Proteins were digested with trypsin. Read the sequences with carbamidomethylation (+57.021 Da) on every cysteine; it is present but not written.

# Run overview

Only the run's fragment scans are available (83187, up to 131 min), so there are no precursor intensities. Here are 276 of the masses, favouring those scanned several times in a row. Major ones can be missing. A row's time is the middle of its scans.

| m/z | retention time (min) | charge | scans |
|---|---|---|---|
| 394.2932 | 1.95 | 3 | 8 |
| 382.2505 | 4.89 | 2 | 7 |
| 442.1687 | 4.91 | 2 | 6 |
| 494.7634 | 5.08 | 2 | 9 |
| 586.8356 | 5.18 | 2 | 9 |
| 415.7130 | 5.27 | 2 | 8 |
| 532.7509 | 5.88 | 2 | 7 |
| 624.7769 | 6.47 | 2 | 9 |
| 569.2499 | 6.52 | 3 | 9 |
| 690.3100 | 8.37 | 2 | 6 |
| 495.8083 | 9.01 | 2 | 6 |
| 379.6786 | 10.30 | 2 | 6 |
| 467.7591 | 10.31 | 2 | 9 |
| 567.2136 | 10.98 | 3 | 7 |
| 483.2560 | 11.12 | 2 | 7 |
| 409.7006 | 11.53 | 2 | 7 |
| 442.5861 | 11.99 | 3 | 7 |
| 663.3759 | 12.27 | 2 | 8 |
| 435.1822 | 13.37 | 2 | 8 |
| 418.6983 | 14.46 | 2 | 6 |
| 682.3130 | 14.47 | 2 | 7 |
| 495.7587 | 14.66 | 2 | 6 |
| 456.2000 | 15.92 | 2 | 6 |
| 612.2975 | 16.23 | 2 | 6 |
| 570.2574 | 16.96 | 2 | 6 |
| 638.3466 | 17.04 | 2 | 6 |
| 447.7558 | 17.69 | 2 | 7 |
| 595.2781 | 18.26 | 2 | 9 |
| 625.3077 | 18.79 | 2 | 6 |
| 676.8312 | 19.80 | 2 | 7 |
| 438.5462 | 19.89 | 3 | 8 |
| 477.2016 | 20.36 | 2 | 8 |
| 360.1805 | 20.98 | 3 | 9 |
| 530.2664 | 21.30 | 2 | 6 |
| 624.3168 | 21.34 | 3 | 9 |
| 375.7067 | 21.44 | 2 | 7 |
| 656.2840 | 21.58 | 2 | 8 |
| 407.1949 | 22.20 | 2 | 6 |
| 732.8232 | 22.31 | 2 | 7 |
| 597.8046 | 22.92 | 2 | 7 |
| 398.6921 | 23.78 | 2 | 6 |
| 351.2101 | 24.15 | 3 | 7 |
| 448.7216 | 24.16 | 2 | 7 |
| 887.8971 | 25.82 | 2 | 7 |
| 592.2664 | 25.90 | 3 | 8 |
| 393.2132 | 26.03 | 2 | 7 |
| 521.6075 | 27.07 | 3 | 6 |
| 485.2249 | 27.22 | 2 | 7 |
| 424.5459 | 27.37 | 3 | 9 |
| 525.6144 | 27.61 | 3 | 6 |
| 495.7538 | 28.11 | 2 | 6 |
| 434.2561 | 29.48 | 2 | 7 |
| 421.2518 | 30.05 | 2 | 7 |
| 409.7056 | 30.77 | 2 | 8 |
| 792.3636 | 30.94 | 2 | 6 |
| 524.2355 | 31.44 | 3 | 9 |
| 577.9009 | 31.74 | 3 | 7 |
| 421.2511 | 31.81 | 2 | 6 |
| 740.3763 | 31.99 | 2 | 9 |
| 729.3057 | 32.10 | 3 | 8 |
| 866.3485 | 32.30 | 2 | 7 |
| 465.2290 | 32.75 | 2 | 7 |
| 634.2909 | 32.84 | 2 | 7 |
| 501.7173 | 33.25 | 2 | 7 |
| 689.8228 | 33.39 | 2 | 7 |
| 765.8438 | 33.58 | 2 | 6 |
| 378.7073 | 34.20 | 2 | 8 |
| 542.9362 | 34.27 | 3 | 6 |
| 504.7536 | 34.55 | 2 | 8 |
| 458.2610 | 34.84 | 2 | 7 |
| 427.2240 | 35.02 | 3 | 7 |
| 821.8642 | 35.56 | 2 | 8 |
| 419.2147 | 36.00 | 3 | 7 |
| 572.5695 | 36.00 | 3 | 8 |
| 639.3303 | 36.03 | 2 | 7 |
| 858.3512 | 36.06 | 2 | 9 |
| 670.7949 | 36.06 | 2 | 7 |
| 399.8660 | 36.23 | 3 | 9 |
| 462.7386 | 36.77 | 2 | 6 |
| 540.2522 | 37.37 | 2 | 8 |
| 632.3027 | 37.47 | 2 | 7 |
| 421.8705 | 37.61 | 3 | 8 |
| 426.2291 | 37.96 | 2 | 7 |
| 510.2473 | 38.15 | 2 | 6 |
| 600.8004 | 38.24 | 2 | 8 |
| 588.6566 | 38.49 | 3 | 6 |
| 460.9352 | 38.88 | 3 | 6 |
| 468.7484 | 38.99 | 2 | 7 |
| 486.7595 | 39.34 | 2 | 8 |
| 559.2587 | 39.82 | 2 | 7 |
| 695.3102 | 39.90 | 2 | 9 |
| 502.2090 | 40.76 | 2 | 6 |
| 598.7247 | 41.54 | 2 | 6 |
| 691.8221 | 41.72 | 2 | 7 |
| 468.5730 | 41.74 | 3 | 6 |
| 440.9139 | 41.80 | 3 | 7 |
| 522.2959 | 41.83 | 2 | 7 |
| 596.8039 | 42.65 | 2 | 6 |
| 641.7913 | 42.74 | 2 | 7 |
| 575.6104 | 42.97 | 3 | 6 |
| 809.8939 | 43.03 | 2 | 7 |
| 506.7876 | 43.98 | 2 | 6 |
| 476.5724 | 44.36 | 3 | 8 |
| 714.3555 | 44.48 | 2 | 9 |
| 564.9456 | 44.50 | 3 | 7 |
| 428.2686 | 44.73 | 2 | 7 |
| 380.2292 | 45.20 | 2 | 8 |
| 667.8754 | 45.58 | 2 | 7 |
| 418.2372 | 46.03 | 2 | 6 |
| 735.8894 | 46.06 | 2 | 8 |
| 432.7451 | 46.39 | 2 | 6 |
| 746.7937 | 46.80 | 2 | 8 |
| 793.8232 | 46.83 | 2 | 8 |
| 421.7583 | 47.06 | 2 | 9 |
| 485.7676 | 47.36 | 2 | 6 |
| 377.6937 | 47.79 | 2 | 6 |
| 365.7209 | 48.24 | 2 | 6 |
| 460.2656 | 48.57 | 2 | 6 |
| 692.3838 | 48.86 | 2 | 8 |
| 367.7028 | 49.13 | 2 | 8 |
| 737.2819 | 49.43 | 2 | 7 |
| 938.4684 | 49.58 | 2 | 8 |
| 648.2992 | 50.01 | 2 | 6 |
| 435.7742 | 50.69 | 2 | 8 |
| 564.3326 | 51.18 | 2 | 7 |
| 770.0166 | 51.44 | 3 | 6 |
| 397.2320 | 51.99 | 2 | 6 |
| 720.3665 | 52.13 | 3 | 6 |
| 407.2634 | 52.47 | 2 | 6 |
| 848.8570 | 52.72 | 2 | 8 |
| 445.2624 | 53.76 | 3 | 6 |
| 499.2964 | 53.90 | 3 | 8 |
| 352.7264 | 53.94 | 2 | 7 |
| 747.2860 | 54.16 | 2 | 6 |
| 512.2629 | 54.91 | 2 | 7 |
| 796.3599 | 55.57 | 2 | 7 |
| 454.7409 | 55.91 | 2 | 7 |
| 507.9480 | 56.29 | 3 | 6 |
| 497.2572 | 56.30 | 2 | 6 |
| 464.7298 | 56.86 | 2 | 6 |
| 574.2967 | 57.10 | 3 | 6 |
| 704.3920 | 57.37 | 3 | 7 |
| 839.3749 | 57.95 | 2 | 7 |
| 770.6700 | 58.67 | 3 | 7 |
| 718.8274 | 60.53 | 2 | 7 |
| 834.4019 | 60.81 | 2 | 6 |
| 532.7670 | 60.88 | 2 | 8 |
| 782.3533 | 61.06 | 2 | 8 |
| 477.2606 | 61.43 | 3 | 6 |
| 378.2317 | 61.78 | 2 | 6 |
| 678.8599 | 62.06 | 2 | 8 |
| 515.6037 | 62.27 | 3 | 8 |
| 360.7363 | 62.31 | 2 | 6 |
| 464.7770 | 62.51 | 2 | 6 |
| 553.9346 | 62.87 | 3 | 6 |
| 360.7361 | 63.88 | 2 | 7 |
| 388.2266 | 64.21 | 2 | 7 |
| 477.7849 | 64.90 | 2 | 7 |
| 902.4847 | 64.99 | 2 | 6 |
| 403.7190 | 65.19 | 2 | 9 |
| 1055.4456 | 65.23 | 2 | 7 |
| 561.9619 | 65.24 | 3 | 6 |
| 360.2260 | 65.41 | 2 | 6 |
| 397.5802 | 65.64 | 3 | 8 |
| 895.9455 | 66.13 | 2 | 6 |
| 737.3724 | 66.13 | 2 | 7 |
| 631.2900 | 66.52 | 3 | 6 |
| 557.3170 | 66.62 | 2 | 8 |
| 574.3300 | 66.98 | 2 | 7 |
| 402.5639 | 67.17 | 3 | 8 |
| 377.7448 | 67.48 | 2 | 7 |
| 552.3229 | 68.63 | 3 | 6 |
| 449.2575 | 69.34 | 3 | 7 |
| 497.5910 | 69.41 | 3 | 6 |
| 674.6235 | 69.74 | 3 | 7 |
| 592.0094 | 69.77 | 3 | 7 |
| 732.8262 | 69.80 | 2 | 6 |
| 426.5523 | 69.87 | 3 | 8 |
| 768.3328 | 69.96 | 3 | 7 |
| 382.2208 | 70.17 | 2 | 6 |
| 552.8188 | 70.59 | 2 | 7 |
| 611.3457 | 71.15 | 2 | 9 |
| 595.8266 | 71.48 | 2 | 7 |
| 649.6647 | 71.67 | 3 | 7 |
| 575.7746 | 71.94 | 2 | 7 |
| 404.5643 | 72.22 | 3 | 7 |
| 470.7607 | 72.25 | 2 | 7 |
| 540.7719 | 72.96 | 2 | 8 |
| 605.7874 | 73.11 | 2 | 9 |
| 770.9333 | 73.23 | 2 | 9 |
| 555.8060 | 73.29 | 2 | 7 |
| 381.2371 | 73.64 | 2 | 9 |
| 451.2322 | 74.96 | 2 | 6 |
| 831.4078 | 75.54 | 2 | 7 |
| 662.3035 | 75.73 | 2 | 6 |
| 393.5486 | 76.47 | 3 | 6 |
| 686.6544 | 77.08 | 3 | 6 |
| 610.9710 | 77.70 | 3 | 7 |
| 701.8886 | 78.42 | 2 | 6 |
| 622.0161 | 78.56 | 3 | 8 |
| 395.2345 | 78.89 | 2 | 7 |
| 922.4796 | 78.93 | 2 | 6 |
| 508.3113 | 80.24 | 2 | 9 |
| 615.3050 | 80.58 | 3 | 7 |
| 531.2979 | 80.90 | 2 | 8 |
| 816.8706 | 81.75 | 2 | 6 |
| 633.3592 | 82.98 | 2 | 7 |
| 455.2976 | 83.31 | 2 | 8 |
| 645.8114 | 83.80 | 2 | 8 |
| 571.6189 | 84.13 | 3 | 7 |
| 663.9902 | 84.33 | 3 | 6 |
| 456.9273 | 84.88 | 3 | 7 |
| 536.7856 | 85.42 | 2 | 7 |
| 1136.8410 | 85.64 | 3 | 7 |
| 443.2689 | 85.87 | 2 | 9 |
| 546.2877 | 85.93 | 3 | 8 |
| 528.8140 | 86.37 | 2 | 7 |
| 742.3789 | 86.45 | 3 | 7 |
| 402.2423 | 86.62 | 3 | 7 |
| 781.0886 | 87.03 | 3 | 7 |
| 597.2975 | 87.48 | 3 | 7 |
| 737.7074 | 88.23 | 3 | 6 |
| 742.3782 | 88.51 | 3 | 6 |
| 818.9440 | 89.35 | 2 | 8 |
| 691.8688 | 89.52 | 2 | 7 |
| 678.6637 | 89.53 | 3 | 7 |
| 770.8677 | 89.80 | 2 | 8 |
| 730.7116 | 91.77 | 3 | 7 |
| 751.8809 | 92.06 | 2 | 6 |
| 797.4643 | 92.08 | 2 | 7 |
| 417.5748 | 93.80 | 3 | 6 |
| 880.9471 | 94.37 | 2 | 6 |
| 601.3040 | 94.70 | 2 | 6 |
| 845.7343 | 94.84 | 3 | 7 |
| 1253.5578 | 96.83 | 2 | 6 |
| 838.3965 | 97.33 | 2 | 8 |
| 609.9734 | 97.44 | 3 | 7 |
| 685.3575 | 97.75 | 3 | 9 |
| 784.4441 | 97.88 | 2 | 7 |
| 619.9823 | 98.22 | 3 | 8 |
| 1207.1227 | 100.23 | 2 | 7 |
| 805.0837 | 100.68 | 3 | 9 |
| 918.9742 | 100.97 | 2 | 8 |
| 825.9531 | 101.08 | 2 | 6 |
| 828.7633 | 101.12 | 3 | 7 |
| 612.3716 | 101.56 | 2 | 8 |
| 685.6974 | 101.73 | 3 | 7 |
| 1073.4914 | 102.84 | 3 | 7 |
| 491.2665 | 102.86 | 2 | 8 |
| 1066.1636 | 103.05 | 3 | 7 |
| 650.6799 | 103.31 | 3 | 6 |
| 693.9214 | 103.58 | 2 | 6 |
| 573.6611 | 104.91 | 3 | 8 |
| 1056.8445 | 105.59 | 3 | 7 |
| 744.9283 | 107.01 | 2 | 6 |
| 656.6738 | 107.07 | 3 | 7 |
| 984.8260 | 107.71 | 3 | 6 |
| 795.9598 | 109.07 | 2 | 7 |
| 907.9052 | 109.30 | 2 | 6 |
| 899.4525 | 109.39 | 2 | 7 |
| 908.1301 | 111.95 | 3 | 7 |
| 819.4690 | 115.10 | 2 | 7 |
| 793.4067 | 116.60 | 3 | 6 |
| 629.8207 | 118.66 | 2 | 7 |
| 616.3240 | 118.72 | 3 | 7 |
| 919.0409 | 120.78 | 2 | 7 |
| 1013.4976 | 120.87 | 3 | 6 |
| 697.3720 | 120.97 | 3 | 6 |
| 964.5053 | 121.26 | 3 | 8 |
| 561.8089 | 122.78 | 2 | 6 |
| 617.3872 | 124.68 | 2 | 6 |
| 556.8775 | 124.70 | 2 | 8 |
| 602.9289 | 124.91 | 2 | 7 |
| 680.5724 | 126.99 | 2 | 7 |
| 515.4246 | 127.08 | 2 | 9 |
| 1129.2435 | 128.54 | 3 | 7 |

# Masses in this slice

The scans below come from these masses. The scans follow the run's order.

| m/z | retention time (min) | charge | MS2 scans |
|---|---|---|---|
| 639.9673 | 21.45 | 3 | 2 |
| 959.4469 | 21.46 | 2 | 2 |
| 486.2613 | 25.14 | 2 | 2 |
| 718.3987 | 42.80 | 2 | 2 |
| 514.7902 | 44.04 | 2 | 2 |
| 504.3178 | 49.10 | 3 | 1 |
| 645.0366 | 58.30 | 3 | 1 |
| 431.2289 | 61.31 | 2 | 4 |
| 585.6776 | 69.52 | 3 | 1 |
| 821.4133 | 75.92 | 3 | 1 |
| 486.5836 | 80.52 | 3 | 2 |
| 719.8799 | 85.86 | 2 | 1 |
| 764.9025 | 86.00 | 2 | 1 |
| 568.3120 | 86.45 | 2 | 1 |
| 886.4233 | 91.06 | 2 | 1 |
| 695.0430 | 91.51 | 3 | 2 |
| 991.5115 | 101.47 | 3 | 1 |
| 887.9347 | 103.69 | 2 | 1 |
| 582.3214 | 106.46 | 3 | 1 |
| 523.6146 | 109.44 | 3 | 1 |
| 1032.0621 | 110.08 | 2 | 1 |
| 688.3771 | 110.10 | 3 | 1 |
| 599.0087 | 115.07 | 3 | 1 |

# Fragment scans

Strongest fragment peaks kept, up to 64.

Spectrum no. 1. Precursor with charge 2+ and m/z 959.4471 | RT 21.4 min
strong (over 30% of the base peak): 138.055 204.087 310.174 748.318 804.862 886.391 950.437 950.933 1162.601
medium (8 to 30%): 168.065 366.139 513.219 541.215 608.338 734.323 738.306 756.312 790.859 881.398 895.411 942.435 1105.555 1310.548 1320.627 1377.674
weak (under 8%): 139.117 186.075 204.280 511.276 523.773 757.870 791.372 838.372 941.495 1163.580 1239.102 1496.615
Candidate: GVSCHGSAPERGDNAIYK (0.90)
Fragment ions:
mz,ion
310.174,y2+
513.219,a5+
541.215,b5+
608.338,y5+
738.306,b8-H2O+
748.318,b15++
756.312,b8+
757.870,y14++
804.862,b16++
881.398,y16++
886.391,b17++
950.437,precursor-H2O++
950.933,precursor-NH3++
1310.548,b13+
1377.674,y13+

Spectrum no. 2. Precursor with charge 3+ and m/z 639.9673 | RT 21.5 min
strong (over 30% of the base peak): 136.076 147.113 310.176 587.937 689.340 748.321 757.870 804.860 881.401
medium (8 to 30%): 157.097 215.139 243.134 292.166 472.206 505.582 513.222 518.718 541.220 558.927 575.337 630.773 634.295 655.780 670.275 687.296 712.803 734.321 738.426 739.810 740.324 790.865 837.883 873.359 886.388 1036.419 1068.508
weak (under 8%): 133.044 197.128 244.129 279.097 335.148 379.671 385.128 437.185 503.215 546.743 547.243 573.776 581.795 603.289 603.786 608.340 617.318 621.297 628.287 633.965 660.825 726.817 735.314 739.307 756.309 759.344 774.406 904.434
Same neutral mass as scan 1, at another charge and at about the same time. Recurring here: that scan's b8+, b15++, b16++, b17++, y2+, y5+, y14++ and y16++.
Candidate: GVSCHGSAPERGDNAIYK (0.99)
Fragment ions:
mz,ion
133.044,imm C(cam)
136.076,imm Y
147.113,y1+
157.097,b2+
244.129,b3+
292.166,y2-H2O+
310.176,y2+
385.128,SCH internal
513.222,a5+
541.220,b5+
558.927,y15+++
581.795,y10++
587.937,y16+++
608.340,y5+
617.318,y11++
633.965,precursor-H2O+++
634.295,precursor-NH3+++
655.780,b13++
660.825,y12++
689.340,y13++
712.803,b14++
739.810,b15-NH3++
748.321,b15++
756.309,b8+
757.870,y14++
804.860,b16++
837.883,y15++
881.401,y16++
886.388,b17++

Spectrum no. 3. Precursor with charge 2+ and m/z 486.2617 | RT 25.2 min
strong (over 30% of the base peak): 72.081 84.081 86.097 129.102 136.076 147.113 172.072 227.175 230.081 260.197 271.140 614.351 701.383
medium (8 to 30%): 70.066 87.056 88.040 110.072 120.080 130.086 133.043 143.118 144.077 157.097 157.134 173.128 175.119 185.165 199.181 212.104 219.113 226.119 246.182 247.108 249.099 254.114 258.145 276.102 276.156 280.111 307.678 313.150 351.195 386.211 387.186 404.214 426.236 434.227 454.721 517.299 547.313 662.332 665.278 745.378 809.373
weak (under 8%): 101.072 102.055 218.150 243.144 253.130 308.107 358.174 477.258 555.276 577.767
Candidate: NGVSPIQEK (0.99)
Fragment ions:
mz,ion
70.066,imm P
72.081,imm V
84.081,imm K-NH3
86.097,imm L/I
87.056,a1+
101.072,imm Q
102.055,imm E
129.102,y1-H2O+
130.086,y1-NH3+
144.077,a2+
147.113,y1+
157.097,GV internal
172.072,b2+
243.144,a3+
253.130,b3-H2O+
254.114,b3-NH3+
258.145,y2-H2O+
271.140,b3+
276.156,y2+
307.678,y5++
351.195,y6++
358.174,b4+
387.186,y3-NH3+
404.214,y3+
426.236,SPIQ internal
477.258,precursor-H2O++
517.299,y4+
614.351,y5+
701.383,y6+

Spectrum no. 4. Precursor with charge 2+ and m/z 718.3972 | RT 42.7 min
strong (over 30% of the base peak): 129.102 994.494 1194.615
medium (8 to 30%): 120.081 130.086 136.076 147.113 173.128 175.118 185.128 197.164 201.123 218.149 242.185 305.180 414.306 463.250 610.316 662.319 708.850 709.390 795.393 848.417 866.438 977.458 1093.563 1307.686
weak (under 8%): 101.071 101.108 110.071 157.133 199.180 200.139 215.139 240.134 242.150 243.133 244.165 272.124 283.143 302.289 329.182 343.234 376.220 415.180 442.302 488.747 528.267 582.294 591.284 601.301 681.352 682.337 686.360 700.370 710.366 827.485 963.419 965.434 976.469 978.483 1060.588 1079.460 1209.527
Candidate: KLTVQANAFSASAK (0.99)
Fragment ions:
mz,ion
101.071,imm Q
101.108,a1+
120.081,imm F
129.102,y1-H2O+
130.086,y1-NH3+
147.113,y1+
200.139,y2-H2O+
201.123,y2-NH3+
215.139,LT internal
218.149,y2+
242.185,b2+
305.180,y3+
329.182,TVQ internal
343.234,b3+
376.220,y4+
414.306,a4+
442.302,b4+
463.250,y5+
488.747,y10-H2O++
610.316,y6+
681.352,y7+
709.390,precursor-H2O++
795.393,y8+
848.417,y9-H2O+
866.438,y9+
976.469,y10-H2O+
977.458,y10-NH3+
994.494,y10+
1060.588,b10+
1093.563,y11+
1194.615,y12+
1307.686,y13+

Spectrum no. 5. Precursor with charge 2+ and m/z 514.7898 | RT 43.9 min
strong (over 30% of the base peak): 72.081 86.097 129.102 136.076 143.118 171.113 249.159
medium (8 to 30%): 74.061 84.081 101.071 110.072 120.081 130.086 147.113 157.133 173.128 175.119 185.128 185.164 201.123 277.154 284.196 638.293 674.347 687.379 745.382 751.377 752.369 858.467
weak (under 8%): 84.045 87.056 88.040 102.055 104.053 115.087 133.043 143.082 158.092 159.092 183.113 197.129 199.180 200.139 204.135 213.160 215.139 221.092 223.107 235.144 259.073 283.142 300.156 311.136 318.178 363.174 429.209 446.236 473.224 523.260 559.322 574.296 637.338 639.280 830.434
Candidate: AVLADIQNGK (0.99)
Fragment ions:
mz,ion
72.081,imm V
84.045,imm Q-NH3
84.081,imm K-NH3
86.097,imm L/I
87.056,imm N
88.040,imm D
101.071,imm Q
129.102,y1-H2O+
130.086,y1-NH3+
143.118,a2+
147.113,y1+
157.133,LA-CO internal
171.113,b2+
185.128,LA internal
185.164,VL-CO internal
204.135,y2+
213.160,VL internal
284.196,b3+
300.156,LAD internal
318.178,y3+
429.209,y4-NH3+
446.236,y4+
559.322,y5+
674.347,y6+
745.382,y7+
858.467,y8+

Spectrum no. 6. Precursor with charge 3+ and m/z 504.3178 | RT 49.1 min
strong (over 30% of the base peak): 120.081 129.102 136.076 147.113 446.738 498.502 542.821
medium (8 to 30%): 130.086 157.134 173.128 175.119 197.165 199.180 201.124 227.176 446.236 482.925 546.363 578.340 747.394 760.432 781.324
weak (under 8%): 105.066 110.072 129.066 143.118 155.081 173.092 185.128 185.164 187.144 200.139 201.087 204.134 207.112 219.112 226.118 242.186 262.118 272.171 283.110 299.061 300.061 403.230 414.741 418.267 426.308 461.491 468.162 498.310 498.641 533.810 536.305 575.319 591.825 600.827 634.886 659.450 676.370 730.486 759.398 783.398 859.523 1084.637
Candidate: KLLAPGAEAIKATVK with an M+1 precursor (0.99)
Fragment ions:
mz,ion
129.102,y1-H2O+
130.086,y1-NH3+
147.113,y1+
201.124,y4-NH3++
226.118,APG internal
242.186,b2+
418.267,y4+
426.308,b4+
498.310,precursor-NH3+++
498.641,precursor-NH3+++ isotope
533.810,y11-H2O++
542.821,y11++
546.363,y5+
578.340,y12++
634.886,y13++
659.450,y6+
730.486,y7+
859.523,y8+
1084.637,y11+

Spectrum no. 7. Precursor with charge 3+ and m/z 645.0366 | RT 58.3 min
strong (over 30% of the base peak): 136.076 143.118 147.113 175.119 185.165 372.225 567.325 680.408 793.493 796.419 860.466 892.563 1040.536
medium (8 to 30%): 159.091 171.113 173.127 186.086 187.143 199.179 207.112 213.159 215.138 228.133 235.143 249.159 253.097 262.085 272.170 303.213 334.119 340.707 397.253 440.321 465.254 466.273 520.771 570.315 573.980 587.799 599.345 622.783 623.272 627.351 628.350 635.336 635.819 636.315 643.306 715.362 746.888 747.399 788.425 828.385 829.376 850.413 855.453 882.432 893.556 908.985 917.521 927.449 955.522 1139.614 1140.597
Candidate: VLKVNDGEGQVILTYKR with an M+1 precursor (0.55); VLKVNDGEGQVLLTYKR with an M+1 precursor (0.45)
Fragment ions for the leading candidate:
mz,ion
136.076,imm Y
175.119,y1+
185.165,a2+
186.086,GQ internal
187.143,LT-CO internal
213.159,b2+
215.138,LT internal
228.133,QV internal
303.213,y2+
340.707,y5++
397.253,y6++
440.321,b4+
466.273,y3+
520.771,b10++
567.325,y4+
570.315,b11++
573.980,y15+++
680.408,y5+
746.888,y13++
793.493,y6+
796.419,y14++
855.453,b8+
860.466,y15++
892.563,y7+
1040.536,b10+
1139.614,b11+

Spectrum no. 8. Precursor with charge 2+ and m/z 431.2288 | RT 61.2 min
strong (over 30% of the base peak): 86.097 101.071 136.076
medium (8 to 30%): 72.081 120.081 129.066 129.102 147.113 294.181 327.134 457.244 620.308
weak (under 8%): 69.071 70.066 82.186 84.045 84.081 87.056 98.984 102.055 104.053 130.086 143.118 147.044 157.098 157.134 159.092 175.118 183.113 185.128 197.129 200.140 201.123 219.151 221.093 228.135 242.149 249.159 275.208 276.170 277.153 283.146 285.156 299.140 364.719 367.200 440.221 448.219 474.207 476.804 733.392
Candidate: GAIYYFK (0.80)
Fragment ions:
mz,ion
84.081,imm K-NH3
86.097,imm L/I
101.071,a2+
120.081,imm F
129.066,b2+
129.102,y1-H2O+
130.086,y1-NH3+
136.076,imm Y
147.113,y1+
157.134,AI-CO internal
185.128,AI internal
242.149,b3+
276.170,y2-H2O+
277.153,y2-NH3+
294.181,y2+
299.140,YY-CO internal
327.134,YY internal
367.200,y5++
440.221,y3-NH3+
457.244,y3+
620.308,y4+
733.392,y5+

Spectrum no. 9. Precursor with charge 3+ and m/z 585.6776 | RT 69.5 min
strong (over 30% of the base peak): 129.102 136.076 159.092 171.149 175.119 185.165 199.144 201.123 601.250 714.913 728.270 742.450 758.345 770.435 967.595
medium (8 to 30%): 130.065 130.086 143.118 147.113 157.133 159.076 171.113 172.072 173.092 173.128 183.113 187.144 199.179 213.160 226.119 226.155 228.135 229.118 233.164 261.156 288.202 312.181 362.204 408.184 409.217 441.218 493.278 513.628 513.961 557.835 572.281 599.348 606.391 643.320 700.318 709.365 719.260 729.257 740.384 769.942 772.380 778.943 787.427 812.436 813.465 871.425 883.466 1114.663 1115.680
Candidate: VVQGGSIFPKPALVTNK (0.99)
Fragment ions:
mz,ion
129.102,y1-H2O+
130.086,y1-NH3+
147.113,y1+
171.149,a2+
173.092,y3-NH3++
199.144,b2+
261.156,y2+
362.204,y3+
557.835,y10++
714.913,y14++
742.450,y7+
769.942,y15-H2O++
778.943,y15++
967.595,y9+
1114.663,y10+

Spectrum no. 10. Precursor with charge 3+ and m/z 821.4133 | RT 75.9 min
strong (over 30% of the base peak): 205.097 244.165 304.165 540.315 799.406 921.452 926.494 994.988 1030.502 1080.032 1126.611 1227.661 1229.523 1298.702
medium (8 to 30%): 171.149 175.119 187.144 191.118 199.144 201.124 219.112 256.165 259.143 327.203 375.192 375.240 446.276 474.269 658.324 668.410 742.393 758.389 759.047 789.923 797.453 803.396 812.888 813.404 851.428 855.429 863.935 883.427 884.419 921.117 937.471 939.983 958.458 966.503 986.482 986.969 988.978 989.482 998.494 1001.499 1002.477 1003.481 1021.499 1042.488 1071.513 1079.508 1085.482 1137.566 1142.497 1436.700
Candidate: YGVGDPVFTEPAIAKNPYDPPGR with an M+2 precursor (0.40)
Fragment ions:
mz,ion
175.119,y1+
813.404,y15++
1227.661,y11+
1298.702,y12+

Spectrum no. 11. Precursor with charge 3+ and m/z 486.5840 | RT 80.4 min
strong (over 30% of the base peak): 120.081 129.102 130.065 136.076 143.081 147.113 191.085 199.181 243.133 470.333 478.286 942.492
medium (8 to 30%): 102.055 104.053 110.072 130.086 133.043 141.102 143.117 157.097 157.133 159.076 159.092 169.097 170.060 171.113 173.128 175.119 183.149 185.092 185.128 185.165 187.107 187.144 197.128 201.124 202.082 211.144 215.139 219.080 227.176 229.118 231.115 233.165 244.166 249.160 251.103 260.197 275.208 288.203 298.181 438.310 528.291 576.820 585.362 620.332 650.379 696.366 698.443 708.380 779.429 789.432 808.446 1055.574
Candidate: SMSPLYEDFIKK (0.99)
Fragment ions:
mz,ion
102.055,imm E
104.053,imm M
120.081,imm F
129.102,y1-H2O+
130.086,y1-NH3+
136.076,imm Y
147.113,y1+
191.085,a2+
219.080,b2+
275.208,y2+
528.291,y8++
576.820,y9++
620.332,y10++
779.429,y6+
942.492,y7+
1055.574,y8+

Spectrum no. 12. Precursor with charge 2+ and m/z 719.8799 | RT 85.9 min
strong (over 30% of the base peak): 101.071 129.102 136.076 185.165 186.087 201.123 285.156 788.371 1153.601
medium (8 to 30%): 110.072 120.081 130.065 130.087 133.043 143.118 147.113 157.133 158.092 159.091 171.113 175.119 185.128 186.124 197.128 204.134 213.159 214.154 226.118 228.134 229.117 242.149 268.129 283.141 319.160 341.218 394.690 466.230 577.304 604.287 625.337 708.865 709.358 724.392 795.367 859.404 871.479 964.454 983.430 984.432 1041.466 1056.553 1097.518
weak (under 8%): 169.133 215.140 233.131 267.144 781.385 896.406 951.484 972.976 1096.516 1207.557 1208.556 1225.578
Candidate: NAVPGQFVSLYSR with an M+1 precursor (0.99)
Fragment ions:
mz,ion
101.071,imm Q
120.081,imm F
136.076,imm Y
158.092,a2+
175.119,y1+
186.087,b2+
267.144,b3-H2O+
268.129,b3-NH3+
283.141,PGQ internal
285.156,b3+
577.304,y10++
625.337,y5+
724.392,y6+
1056.553,y9+
1153.601,y10+

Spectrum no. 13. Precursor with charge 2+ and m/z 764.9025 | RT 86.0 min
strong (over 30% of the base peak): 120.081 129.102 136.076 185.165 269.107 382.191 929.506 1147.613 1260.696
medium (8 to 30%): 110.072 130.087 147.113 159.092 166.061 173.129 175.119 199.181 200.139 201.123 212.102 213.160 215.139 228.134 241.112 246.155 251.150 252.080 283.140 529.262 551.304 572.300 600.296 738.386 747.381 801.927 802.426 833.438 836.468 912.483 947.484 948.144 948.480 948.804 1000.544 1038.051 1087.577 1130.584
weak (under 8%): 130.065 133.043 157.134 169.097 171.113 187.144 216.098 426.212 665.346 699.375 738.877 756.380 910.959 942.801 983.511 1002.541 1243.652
Candidate: MHLFAPSTELRLN (0.90)
Fragment ions:
mz,ion
110.072,imm H
120.081,imm F
169.097,AP internal
228.134,y2-H2O+
241.112,a2+
251.150,HL internal
269.107,b2+
382.191,b3+
529.262,b4+
572.300,a5+
600.296,b5+
699.375,y12++
756.380,precursor-NH3++
912.483,y8-NH3+
929.506,y8+
983.511,y9-NH3+
1000.544,y9+
1130.584,y10-NH3+
1147.613,y10+
1260.696,y11+

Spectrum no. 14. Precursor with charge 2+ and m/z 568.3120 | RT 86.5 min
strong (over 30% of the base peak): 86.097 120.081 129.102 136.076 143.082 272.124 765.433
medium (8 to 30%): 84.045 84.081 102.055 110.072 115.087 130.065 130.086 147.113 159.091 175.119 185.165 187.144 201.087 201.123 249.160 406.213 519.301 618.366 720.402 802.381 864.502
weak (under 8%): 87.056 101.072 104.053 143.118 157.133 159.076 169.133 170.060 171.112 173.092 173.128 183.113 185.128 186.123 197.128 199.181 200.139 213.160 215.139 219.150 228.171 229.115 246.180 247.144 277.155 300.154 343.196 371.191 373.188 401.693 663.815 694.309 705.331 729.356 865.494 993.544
Candidate: AAEVFVLCVK (0.99)
Fragment ions:
mz,ion
84.045,imm E-H2O
84.081,imm K-NH3
86.097,imm L/I
102.055,imm E
115.087,a2+
120.081,imm F
129.102,y1-H2O+
130.086,y1-NH3+
143.082,b2+
147.113,y1+
173.092,AE-CO internal
185.165,VL-CO internal
201.087,AE internal
213.160,VL internal
219.150,VF-CO internal
228.171,y2-H2O+
246.180,y2+
247.144,VF internal
272.124,b3+
300.154,AEV internal
343.196,a4+
371.191,b4+
373.188,VLC internal
406.213,y3+
519.301,y4+
618.366,y5+
765.433,y6+
864.502,y7+
993.544,y8+

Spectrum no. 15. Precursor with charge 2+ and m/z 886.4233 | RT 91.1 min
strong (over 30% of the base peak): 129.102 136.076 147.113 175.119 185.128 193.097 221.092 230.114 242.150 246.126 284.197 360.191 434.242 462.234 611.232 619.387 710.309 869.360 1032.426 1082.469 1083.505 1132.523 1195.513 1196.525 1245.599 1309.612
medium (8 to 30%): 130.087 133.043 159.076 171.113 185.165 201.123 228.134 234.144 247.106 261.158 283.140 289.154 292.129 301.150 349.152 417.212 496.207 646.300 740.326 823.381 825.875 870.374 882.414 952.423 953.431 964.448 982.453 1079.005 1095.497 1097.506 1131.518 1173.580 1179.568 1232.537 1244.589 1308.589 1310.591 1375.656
Candidate: GYAGLLNEEIVDM(ox)DSK with an M+2 precursor (0.99)
Fragment ions:
mz,ion
129.102,y1-H2O+
130.087,y1-NH3+
136.076,imm Y
147.113,y1+
193.097,a2+
221.092,b2+
234.144,y2+
242.150,AGL internal
284.197,GLL internal
292.129,b3+
349.152,b4+
434.242,a5+
462.234,b5+
496.207,y4+
611.232,y5+
646.300,y6-CH4SO+
710.309,y6+
823.381,y7+
952.423,y8+
953.431,y8+ isotope
1131.518,y10-CH4SO+
1132.523,y10-CH4SO+ isotope
1195.513,y10+
1196.525,y10+ isotope
1308.589,y11+

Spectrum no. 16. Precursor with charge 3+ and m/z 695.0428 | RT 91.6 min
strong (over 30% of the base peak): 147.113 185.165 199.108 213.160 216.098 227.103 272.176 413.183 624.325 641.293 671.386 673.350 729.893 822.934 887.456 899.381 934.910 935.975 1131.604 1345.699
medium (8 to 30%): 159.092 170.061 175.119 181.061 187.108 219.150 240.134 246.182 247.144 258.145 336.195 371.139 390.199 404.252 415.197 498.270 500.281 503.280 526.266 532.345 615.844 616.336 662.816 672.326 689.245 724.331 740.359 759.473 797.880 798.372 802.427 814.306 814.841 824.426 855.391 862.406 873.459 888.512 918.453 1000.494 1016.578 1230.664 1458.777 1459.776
Candidate: LVPEWIDVDQENLKGTVK (0.99)
Fragment ions:
mz,ion
147.113,y1+
159.092,imm W
185.165,a2+
199.108,PE-CO internal
213.160,b2+
227.103,PE internal
240.134,GTV-H2O internal
246.182,y2+
258.145,GTV internal
404.252,y4+
413.183,PEW internal
415.197,WID internal
500.281,y9-NH3++
526.266,PEWI internal
532.345,y5+
615.844,y11++
624.325,y16+++
641.293,PEWID internal
673.350,y12++
729.893,y13++
740.359,PEWIDV internal
759.473,y7+
822.934,y14++
887.456,y15++
888.512,y8+
935.975,y16++
1016.578,y9+
1131.604,y10+
1230.664,y11+
1345.699,y12+
1458.777,y13+
1459.776,y13+ isotope

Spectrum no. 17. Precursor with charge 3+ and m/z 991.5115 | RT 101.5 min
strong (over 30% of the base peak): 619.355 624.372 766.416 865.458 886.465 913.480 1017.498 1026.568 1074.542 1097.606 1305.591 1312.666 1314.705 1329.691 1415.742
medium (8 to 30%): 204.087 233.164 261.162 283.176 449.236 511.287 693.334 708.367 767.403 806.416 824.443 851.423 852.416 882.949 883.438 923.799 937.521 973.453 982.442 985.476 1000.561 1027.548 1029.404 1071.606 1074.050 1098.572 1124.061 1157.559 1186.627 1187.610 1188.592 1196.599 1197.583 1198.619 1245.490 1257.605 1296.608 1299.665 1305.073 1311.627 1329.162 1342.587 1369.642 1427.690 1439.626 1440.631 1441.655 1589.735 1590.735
Candidate: ALEPGKEVLPGDYWTGADAAEKEIIAAR with an M+2 precursor (0.90)
Fragment ions:
mz,ion
283.176,PGK internal
708.367,y14++
824.443,b8+
882.949,y16++
937.521,b9+
1000.561,y9+
1017.498,y19++
1071.606,y10+
1074.050,y20++
1186.627,y11+
1188.592,b12-H2O+
1314.705,y13+
1329.162,y25++
1415.742,y14+

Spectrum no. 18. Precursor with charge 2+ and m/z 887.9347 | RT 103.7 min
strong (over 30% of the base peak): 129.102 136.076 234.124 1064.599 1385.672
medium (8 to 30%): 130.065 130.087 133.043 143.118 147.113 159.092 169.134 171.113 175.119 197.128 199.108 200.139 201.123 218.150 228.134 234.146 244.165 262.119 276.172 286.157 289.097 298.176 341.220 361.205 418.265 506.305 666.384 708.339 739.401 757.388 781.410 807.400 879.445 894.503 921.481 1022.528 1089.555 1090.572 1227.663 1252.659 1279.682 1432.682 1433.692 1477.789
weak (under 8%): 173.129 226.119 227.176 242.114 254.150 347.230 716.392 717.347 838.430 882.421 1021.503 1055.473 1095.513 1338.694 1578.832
Candidate: GTTCQYGLIDTFALSK (0.99)
Fragment ions:
mz,ion
129.102,y1-H2O+
130.087,y1-NH3+
133.043,imm C(cam)
136.076,imm Y
147.113,y1+
234.146,y2+
242.114,b3-H2O+
347.230,y3+
418.265,y4+
666.384,y6+
781.410,y7+
894.503,y8+
1064.599,y10+
1227.663,y11+
1338.694,y12-NH3+

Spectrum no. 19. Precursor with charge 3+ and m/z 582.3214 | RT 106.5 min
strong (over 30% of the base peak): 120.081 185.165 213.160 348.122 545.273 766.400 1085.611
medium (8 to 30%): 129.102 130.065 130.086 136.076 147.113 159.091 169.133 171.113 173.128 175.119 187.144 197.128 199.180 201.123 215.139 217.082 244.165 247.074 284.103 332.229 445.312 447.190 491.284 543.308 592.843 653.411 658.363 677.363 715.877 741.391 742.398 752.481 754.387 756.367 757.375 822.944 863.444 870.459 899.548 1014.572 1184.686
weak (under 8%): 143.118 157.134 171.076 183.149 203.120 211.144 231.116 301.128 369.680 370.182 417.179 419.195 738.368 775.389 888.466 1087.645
Candidate: VLTDMVADFVAHIGKK with an M+1 precursor (0.99)
Fragment ions:
mz,ion
120.081,imm F
129.102,y1-H2O+
130.086,y1-NH3+
143.118,VA-CO internal
147.113,y1+
171.113,VA internal
185.165,a2+
187.144,LT-CO internal
197.128,LT-H2O internal
203.120,MV-CO internal
213.160,b2+
215.139,LT internal
217.082,TD internal
231.116,MV internal
247.074,DM internal
332.229,y3+
348.122,TDM internal
417.179,DMVA internal
445.312,y4+
447.190,TDMV internal
543.308,y10++
592.843,y11++
653.411,y6+
658.363,y12++
715.877,y13++
752.481,y7+
766.400,y14++
822.944,y15++
899.548,y8+
1014.572,y9+
1085.611,y10+
1184.686,y11+

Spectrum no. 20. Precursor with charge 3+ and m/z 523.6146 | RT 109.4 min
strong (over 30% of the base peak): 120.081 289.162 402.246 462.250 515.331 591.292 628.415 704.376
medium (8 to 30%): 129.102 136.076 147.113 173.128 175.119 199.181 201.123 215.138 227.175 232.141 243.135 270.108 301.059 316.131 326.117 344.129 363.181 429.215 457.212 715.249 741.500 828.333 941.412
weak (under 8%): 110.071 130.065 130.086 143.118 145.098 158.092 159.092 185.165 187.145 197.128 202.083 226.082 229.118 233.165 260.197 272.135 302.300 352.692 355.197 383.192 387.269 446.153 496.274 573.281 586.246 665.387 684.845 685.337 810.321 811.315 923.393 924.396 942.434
Candidate: ENSDPGDIIILLGGR (0.99)
Fragment ions:
mz,ion
158.092,y1-NH3+
175.119,y1+
226.082,b2-H2O+
232.141,y2+
270.108,DPG internal
272.135,y3-NH3+
289.162,y3+
383.192,PGDI internal
402.246,y4+
446.153,b4+
496.274,PGDII internal
515.331,y5+
628.415,y6+
715.249,b7+
741.500,y7+
810.321,b8-H2O+
811.315,b8-NH3+
828.333,b8+
924.396,b9-NH3+
941.412,b9+

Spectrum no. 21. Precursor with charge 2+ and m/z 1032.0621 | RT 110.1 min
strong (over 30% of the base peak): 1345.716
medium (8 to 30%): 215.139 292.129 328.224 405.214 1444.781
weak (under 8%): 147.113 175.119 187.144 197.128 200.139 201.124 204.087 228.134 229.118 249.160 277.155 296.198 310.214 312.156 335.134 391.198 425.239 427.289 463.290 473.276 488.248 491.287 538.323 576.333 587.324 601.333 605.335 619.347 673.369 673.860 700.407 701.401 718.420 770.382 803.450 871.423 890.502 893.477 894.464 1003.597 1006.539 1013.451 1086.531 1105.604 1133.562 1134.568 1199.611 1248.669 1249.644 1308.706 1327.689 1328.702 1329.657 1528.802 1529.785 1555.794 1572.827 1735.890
Candidate: TLLYQVPGGMLSNLTSQLK (0.99)
Fragment ions:
mz,ion
147.113,y1+
187.144,a2+
197.128,b2-H2O+
200.139,QV-CO internal
201.124,LS internal
215.139,b2+
228.134,QV internal
249.160,LY-CO internal
277.155,LY internal
292.129,YQ internal
310.214,b3-H2O+
328.224,b3+
391.198,YQV internal
405.214,LYQ internal
463.290,a4+
473.276,b4-H2O+
488.248,YQVP internal
491.287,b4+
576.333,y5+
587.324,y11-H2O++
601.333,b5-H2O+
619.347,b5+
673.369,y13++
700.407,b6-H2O+
718.420,b6+
803.450,y7+
890.502,y8+
1003.597,y9+
1248.669,y12+
1327.689,y13-H2O+
1328.702,y13-NH3+
1345.716,y13+
1444.781,y14+
1555.794,y15-NH3+
1572.827,y15+
1735.890,y16+

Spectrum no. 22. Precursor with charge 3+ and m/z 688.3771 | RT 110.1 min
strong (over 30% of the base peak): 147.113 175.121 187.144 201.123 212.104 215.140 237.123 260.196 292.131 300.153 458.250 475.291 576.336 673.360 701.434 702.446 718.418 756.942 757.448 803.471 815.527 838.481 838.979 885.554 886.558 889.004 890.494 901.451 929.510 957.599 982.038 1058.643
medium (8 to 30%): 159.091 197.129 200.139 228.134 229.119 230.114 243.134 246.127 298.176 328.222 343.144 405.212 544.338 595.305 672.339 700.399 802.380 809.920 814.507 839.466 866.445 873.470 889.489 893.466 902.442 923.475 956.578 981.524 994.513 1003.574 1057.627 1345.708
Same neutral mass as scan 21, in a different charge state and at about the same time. The peaks in common include scan 21's b3+, b6+, y1+, y5+, y8+, y9+, y13+ and y13++.
Candidate: TLLYQVPGGMLSNLTSQLK (0.99)
Fragment ions:
mz,ion
147.113,y1+
187.144,a2+
197.129,b2-H2O+
212.104,PGG internal
215.140,b2+
260.196,y2+
328.222,b3+
343.144,PGGM internal
405.212,LYQ internal
475.291,y4+
576.336,y5+
673.360,y13++
700.399,b6-H2O+
718.418,b6+
803.471,y7+
873.470,y8-NH3+
890.494,y8+
929.510,b9+
981.524,y18++
1003.574,y9+
1345.708,y13+

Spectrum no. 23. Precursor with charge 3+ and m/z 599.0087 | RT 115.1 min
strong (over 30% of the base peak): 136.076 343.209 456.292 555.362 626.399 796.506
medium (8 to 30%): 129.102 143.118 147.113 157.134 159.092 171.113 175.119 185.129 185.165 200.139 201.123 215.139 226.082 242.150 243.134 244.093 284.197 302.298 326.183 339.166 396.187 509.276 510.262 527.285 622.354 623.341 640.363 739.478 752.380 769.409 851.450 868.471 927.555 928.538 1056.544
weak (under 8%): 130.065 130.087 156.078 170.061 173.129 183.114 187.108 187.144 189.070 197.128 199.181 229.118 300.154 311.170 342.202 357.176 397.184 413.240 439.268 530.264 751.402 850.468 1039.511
Candidate: ENIGLIEVMGLAVLPAR (0.99)
Fragment ions:
mz,ion
143.118,IG-CO internal
157.134,LA-CO internal
171.113,IG internal
175.119,y1+
185.129,LA internal
189.070,MG internal
201.123,EV-CO internal
215.139,IE-CO internal
226.082,b2-H2O+
229.118,EV internal
242.150,GLA internal
243.134,IE internal
244.093,b2+
284.197,IGL internal
326.183,y3-NH3+
339.166,b3-H2O+
342.202,IEV internal
343.209,y3+
357.176,b3+
396.187,b4-H2O+
413.240,GLIE internal
439.268,y4-NH3+
456.292,y4+
509.276,b5-H2O+
510.262,b5-NH3+
527.285,b5+
555.362,y5+
622.354,b6-H2O+
623.341,b6-NH3+
626.399,y6+
640.363,b6+
739.478,y7+
751.402,b7-H2O+
752.380,b7-NH3+
769.409,b7+
796.506,y8+
850.468,b8-H2O+
851.450,b8-NH3+
868.471,b8+
927.555,y9+
1039.511,b10-NH3+
1056.544,b10+

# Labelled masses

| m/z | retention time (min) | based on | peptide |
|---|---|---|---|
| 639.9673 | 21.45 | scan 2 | GVSCHGSAPERGDNAIYK |
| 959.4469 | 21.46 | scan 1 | GVSCHGSAPERGDNAIYK |
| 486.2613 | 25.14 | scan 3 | NGVSPIQEK |
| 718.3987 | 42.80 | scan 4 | KLTVQANAFSASAK |
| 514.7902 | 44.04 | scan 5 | AVLADIQNGK |
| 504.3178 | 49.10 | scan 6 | KLLAPGAEAIKATVK with an M+1 precursor |
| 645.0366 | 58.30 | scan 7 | VLKVNDGEGQVILTYKR with an M+1 precursor (I or L uncertain) |
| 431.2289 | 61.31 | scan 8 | GAIYYFK (uncertain) |
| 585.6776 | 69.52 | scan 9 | VVQGGSIFPKPALVTNK |
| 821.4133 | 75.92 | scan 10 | YGVGDPVFTEPAIAKNPYDPPGR with an M+2 precursor (only a guess) |
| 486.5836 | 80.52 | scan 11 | SMSPLYEDFIKK |
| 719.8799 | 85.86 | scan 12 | NAVPGQFVSLYSR with an M+1 precursor |
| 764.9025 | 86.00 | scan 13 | MHLFAPSTELRLN |
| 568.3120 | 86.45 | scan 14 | AAEVFVLCVK |
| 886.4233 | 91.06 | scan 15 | GYAGLLNEEIVDM(ox)DSK with an M+2 precursor |
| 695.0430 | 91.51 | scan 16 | LVPEWIDVDQENLKGTVK |
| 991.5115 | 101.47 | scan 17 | ALEPGKEVLPGDYWTGADAAEKEIIAAR with an M+2 precursor |
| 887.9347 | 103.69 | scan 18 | GTTCQYGLIDTFALSK |
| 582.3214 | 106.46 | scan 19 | VLTDMVADFVAHIGKK with an M+1 precursor |
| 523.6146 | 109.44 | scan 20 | ENSDPGDIIILLGGR |
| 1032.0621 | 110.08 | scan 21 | TLLYQVPGGMLSNLTSQLK |
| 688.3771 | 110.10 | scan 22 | TLLYQVPGGMLSNLTSQLK |
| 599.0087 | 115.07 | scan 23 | ENIGLIEVMGLAVLPAR |